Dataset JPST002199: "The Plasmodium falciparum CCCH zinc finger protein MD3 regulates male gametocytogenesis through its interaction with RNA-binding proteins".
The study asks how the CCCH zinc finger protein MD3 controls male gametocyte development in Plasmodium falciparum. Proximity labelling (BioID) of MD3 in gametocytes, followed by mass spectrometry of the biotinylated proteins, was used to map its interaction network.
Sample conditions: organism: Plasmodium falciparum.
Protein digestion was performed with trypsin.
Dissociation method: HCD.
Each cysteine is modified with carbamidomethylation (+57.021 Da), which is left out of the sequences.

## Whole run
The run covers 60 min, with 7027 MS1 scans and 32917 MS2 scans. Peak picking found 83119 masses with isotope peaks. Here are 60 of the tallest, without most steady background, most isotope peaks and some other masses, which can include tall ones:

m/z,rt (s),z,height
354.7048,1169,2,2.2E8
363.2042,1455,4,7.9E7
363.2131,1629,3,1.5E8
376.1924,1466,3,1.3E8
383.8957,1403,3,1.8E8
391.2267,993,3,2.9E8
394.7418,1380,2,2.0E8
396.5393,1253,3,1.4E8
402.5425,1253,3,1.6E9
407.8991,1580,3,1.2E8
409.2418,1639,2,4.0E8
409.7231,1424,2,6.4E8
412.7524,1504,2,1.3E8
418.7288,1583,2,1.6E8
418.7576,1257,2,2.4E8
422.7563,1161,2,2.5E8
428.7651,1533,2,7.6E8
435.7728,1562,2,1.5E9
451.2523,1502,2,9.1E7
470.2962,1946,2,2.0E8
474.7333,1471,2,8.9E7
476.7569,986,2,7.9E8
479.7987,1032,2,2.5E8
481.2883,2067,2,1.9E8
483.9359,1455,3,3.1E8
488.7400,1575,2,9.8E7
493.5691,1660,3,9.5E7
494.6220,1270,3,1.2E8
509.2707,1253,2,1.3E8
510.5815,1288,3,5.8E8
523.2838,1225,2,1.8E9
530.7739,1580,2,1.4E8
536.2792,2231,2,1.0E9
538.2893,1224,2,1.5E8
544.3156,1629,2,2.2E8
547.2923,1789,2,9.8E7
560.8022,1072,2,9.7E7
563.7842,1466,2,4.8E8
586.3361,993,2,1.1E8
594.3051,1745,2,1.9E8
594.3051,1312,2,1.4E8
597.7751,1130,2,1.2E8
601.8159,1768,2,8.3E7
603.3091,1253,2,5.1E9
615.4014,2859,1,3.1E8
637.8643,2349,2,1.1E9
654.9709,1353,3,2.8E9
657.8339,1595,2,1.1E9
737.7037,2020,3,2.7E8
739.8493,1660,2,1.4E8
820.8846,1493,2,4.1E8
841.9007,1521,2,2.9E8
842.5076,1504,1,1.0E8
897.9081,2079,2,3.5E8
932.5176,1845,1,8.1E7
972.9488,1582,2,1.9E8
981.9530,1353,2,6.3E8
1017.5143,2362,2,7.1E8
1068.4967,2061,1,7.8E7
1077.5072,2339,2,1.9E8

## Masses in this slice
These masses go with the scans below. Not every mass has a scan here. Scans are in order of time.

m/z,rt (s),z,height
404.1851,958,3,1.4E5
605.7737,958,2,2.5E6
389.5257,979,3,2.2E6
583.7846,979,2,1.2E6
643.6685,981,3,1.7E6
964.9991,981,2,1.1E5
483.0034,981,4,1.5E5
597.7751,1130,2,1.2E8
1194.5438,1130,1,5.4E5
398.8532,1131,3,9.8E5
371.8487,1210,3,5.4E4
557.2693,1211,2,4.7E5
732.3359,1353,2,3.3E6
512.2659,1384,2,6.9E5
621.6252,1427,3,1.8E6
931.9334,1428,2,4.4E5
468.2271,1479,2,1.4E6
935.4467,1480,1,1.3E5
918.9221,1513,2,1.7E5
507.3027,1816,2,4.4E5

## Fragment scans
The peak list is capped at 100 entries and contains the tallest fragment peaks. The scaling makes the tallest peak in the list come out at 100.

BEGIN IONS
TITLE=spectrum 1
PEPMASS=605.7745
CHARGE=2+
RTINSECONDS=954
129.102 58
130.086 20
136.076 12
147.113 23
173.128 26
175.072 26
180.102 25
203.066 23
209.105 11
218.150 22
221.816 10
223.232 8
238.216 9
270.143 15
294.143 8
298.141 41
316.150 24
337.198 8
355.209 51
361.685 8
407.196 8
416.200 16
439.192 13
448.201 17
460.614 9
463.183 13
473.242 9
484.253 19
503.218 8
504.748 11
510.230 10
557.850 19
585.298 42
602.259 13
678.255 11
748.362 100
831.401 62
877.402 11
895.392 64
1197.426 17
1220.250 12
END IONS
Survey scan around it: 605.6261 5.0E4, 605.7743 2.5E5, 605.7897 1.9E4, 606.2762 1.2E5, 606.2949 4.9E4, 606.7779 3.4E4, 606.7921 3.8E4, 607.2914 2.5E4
ID: DSIM[Oxidation]YTEHAK
Est. probability: 99%
What each peak is:
ion	m/z
y1-H2O	129.102
y1-NH3	130.086
immonium Y	136.076
y1	147.113
a2	175.072
b2	203.066
internal HA	209.105
y2	218.150
b3-H2O	298.141
b3	316.150
y3-H2O	337.198
y3	355.209
y7-CH4SO++	416.200
y7-H2O++	439.192
y7++	448.201
b4	463.183
y4	484.253
y8++	504.748
y5	585.298
y6	748.362
y7-CH4SO	831.401
y7	895.392

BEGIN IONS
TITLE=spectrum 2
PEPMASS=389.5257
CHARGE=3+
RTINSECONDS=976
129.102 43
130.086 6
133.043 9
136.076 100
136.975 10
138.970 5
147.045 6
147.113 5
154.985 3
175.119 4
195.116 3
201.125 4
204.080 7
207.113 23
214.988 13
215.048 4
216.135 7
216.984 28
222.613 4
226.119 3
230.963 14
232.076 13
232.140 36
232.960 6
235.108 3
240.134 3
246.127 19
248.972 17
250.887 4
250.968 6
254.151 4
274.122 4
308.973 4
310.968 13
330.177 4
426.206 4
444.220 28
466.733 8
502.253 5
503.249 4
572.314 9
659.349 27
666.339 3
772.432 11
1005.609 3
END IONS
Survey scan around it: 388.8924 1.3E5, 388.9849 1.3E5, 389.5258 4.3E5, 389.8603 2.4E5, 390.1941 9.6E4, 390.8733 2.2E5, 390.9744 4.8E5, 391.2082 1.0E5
ID: YACLSKPDGR
Est. probability: 99%
What each peak is:
ion	m/z
immonium C(cam)	133.043
immonium Y	136.076
y1	175.119
internal LS	201.125
internal AC-CO	204.080
a2	207.113
internal SK	216.135
y4++	222.613
internal AC	232.076
y2	232.140
b2	235.108
internal CL-CO	246.127
internal CL	274.122
y6++	330.177
y4-H2O	426.206
y4	444.220
y8++	466.733
y9++	502.253
y5	572.314
y6	659.349
y7	772.432

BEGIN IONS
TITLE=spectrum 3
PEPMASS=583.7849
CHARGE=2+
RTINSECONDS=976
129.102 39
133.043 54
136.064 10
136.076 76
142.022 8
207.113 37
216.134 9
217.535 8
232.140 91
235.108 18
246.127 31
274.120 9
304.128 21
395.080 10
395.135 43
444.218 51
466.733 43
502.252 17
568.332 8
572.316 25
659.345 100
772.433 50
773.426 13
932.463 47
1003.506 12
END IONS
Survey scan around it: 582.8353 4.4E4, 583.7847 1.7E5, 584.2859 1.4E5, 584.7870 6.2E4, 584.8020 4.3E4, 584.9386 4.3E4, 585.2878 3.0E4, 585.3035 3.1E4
The same neutral mass as scan 2, at another charge and at about the same time. Recurring here: that scan's b2, y2, y4, y5, y6, y7, y8++ and y9++.
ID: YACLSKPDGR
Est. probability: 99%
What each peak is:
ion	m/z
immonium C(cam)	133.043
immonium Y	136.076
a2	207.113
internal SK	216.134
y2	232.140
b2	235.108
internal CL-CO	246.127
internal CL	274.120
b3	395.135
y4	444.218
y8++	466.733
y9++	502.252
y5	572.316
y6	659.345
y7	772.433
y8	932.463
y9	1003.506

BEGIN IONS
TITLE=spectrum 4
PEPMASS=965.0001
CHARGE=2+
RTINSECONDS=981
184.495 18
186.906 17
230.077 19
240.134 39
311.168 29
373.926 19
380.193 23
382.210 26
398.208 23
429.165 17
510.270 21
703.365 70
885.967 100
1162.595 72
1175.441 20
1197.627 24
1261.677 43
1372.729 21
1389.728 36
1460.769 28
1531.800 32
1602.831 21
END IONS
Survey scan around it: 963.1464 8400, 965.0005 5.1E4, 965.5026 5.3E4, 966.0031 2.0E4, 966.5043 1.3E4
ID: SAPAAAAQVTTEKPSEDKK
Est. probability: 90%
What each peak is:
ion	m/z
internal APA	240.134
b5-H2O	380.193
internal PAAAA	382.210
b5	398.208
internal PSED	429.165
internal PAAAAQ	510.270
y6	703.365
y17++	885.967
y10	1162.595
y11	1261.677
y12	1389.728
y13	1460.769
y14	1531.800
y15	1602.831

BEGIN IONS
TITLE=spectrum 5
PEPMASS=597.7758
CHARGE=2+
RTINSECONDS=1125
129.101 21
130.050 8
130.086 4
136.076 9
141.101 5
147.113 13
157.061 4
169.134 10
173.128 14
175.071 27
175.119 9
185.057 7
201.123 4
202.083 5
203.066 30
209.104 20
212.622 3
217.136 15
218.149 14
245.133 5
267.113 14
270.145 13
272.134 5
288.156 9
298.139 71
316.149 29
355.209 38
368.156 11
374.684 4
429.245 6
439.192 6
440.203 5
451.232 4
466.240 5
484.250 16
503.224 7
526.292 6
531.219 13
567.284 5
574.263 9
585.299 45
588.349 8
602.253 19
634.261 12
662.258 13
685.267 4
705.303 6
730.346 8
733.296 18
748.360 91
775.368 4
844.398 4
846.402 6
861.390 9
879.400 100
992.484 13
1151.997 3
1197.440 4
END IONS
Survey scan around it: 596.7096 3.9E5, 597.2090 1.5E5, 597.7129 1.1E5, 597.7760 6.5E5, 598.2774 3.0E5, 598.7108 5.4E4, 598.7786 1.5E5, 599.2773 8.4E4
Against scan 1, this peptide measures about 16.00 Da lighter. The peaks in common include that scan's b2, b3, y1, y2, y3, y4, y5 and y6. Moved by the same mass, divided by the ion's charge: that scan's y7 to 879.400, y7++ to 440.203.
ID: DSIMYTEHAK
Est. probability: 99%
What each peak is:
ion	m/z
y1-H2O	129.101
y1-NH3	130.086
immonium Y	136.076
y1	147.113
a2	175.071
b2-H2O	185.057
y2-NH3	201.123
b2	203.066
internal HA	209.104
internal IM-CO	217.136
y2	218.149
internal IM	245.133
a3	288.156
b3-H2O	298.139
b3	316.149
y3	355.209
internal TEH	368.156
y6++	374.684
internal TEHA	439.192
y7++	440.203
y4-H2O	466.240
y4	484.250
internal YTEH	531.219
y5-H2O	567.284
y5	585.299
y6-H2O	730.346
y6	748.360
y7-H2O	861.390
y7	879.400
y8	992.484

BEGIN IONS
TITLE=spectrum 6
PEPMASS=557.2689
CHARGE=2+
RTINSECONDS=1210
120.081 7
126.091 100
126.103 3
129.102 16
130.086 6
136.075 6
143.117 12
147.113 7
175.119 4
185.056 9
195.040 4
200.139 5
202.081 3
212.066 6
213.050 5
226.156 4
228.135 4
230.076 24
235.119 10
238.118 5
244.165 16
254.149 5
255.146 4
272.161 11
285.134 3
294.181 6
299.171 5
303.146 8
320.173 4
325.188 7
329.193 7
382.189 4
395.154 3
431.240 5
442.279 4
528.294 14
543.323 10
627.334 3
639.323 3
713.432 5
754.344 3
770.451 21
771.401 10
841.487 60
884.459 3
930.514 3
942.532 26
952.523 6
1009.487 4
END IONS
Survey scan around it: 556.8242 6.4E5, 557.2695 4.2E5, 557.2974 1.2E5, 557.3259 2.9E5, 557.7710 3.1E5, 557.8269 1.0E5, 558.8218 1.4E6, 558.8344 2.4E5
ID: DNLNEPHFK
Est. probability: 99%
What each peak is:
ion	m/z
immonium F	120.081
y1-H2O	129.102
y1-NH3	130.086
y1	147.113
a2	202.081
b2-H2O	212.066
b2-NH3	213.050
b2	230.076
y2	294.181
y3	431.240
y4	528.294
y5-H2O	639.323
y6-NH3	754.344
y7	884.459

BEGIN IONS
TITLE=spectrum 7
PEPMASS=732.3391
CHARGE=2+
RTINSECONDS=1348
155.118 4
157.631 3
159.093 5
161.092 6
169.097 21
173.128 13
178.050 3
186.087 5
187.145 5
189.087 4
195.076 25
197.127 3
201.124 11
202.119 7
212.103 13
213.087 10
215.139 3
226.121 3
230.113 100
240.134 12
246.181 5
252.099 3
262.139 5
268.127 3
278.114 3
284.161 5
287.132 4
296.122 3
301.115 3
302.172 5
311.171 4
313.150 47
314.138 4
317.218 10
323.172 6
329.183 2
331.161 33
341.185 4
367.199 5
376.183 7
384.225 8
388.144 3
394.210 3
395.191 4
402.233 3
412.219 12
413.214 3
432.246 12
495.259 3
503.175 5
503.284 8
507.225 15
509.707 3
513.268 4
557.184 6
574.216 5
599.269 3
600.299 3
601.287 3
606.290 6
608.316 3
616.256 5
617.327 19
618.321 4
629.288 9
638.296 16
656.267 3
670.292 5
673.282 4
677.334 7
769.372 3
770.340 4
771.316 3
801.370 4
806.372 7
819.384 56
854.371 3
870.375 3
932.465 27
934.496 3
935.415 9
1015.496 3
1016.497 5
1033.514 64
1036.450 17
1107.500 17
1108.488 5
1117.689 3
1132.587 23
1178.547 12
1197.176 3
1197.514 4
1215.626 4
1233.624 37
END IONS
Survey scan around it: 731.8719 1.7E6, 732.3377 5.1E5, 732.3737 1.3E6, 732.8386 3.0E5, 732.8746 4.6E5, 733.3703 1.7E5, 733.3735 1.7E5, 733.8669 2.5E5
ID: STPAATEEAVMNDK
Est. probability: 90%
What each peak is:
ion	m/z
a2	161.092
b2	189.087
y2	262.139
b3-H2O	268.127
y3	376.183
y4	507.225
y5	606.290
y12-H2O++	629.288
y12++	638.296
y6	677.334
y7	806.372
y8	935.415
y9	1036.450
y10	1107.500
y11	1178.547

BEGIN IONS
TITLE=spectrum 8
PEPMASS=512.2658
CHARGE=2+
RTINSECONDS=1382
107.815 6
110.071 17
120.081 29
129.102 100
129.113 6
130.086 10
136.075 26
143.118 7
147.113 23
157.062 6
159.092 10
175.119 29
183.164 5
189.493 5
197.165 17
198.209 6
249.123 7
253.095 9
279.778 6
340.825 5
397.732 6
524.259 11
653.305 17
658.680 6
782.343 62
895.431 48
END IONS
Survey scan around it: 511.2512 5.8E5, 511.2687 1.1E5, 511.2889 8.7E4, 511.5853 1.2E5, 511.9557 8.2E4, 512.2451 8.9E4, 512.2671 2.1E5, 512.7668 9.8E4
ID: KLEEYWR
Est. probability: 95%
What each peak is:
ion	m/z
immonium R	129.113
immonium Y	136.075
immonium W	159.092
y1	175.119
y3	524.259
y4	653.305
y5	782.343
y6	895.431

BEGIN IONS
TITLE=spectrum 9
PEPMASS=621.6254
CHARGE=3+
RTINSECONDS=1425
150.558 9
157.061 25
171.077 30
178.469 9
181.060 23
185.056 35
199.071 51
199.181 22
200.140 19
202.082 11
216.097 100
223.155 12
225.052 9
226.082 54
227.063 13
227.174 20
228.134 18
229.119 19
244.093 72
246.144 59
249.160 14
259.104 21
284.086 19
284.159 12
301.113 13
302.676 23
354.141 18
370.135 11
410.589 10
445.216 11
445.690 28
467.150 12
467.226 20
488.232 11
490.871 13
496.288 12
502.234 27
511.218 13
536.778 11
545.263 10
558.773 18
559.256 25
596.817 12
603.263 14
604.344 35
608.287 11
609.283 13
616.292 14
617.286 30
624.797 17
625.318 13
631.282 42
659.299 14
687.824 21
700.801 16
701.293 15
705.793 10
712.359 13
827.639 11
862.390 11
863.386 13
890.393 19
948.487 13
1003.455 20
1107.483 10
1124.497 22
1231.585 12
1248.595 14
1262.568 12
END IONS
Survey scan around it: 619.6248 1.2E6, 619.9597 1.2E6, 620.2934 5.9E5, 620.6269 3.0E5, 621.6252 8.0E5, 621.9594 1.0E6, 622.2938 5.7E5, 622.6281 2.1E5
ID: NEGSNINGEHVSEHILN
Est. probability: 99%
What each peak is:
ion	m/z
a2	216.097
b2-H2O	226.082
b2-NH3	227.063
y2-H2O	228.134
y2-NH3	229.119
b2	244.093
y2	246.144
internal GSN	259.104
b3-NH3	284.086
b3	301.113
internal SEH	354.141
b4-H2O	370.135
internal SEHI	467.226
y4	496.288
y10-H2O++	558.773
y11-NH3++	616.292
y11++	624.797
y6	712.359
y8	948.487
y11	1248.595

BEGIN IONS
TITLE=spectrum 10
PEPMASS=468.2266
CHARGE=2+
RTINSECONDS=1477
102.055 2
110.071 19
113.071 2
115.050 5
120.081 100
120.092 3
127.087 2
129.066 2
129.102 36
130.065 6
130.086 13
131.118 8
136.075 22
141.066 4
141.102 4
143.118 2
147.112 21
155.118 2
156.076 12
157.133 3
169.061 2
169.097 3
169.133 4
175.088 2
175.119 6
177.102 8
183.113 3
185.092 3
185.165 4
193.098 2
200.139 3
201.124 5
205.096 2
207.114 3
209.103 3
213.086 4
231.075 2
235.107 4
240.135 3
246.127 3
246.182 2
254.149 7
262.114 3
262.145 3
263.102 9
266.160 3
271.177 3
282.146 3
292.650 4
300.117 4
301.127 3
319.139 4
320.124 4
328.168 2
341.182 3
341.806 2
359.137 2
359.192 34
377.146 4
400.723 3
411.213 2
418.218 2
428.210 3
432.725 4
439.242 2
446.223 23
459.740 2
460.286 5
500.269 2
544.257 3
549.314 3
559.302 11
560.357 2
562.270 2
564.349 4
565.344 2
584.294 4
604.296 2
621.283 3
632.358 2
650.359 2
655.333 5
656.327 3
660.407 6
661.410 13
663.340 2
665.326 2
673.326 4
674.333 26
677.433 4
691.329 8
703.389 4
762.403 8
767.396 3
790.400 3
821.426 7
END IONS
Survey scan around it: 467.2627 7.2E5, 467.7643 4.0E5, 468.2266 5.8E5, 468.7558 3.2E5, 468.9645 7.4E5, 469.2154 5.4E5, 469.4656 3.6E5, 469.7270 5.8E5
ID: GGFDISPDK
Est. probability: 99%
What each peak is:
ion	m/z
b2	115.050
immonium F	120.081
y1-H2O	129.102
y1-NH3	130.086
y1	147.112
internal GF-CO	177.102
internal IS-H2O	183.113
internal SP	185.092
internal IS	201.124
internal GF	205.096
internal PD	213.086
internal FD-CO	235.107
b3	262.114
y2	262.145
internal FD	263.102
internal SPD	300.117
internal GFD	320.124
y3-H2O	341.182
b4-H2O	359.137
y3	359.192
b4	377.146
y7++	411.213
y4-H2O	428.210
y4	446.223
y5	559.302
y6-H2O	656.327
y6	674.333

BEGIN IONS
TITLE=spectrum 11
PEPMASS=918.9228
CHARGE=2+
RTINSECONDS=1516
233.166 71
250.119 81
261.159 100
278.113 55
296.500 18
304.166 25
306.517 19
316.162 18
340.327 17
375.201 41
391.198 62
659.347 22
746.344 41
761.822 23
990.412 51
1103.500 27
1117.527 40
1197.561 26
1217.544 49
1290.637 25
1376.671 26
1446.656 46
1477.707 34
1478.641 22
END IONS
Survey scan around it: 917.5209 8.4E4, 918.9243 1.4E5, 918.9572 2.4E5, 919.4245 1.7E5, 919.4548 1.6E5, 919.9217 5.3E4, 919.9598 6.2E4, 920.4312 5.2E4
ID: NYITQNIEDQNEAER
Est. probability: 99%
What each peak is:
ion	m/z
a2	250.119
b2	278.113
y2	304.166
y3	375.201
b3	391.198
y6	746.344
y8	990.412
y9	1103.500
y10	1217.544
y12	1446.656

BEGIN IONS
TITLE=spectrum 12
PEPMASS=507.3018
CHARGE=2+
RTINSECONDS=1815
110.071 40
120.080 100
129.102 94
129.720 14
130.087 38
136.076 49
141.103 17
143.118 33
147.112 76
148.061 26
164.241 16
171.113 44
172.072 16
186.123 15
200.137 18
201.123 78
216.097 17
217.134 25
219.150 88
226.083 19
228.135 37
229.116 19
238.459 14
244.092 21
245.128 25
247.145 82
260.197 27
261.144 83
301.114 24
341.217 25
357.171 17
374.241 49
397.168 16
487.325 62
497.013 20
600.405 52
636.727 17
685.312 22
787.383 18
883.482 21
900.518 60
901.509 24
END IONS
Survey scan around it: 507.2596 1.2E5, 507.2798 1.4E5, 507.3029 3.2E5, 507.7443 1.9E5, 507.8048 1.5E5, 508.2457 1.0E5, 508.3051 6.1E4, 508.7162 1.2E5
ID: LGNEIINIK
Est. probability: 99%
What each peak is:
ion	m/z
y1-H2O	129.102
y1-NH3	130.087
a2	143.118
y1	147.112
b2	171.113
y2	260.197
internal GNE	301.114
internal IIN	341.217
y3	374.241
b4-NH3	397.168
y4	487.325
y5	600.405
y8-NH3	883.482
y8	900.518

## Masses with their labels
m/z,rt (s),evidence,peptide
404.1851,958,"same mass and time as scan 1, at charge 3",DSIM[Oxidation]YTEHAK
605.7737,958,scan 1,DSIM[Oxidation]YTEHAK
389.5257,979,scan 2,YACLSKPDGR
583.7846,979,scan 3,YACLSKPDGR
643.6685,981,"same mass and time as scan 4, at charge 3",SAPAAAAQVTTEKPSEDKK
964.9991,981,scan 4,SAPAAAAQVTTEKPSEDKK
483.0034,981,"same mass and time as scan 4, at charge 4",SAPAAAAQVTTEKPSEDKK
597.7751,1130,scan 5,DSIMYTEHAK
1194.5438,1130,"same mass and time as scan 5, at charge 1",DSIMYTEHAK
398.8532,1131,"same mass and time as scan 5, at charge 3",DSIMYTEHAK
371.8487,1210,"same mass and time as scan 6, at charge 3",DNLNEPHFK
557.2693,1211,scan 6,DNLNEPHFK
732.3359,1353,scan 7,STPAATEEAVMNDK
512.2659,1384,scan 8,KLEEYWR
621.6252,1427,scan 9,NEGSNINGEHVSEHILN
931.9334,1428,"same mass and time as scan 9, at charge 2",NEGSNINGEHVSEHILN
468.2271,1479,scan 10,GGFDISPDK
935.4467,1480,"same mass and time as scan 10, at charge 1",GGFDISPDK
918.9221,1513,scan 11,NYITQNIEDQNEAER
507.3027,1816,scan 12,LGNEIINIK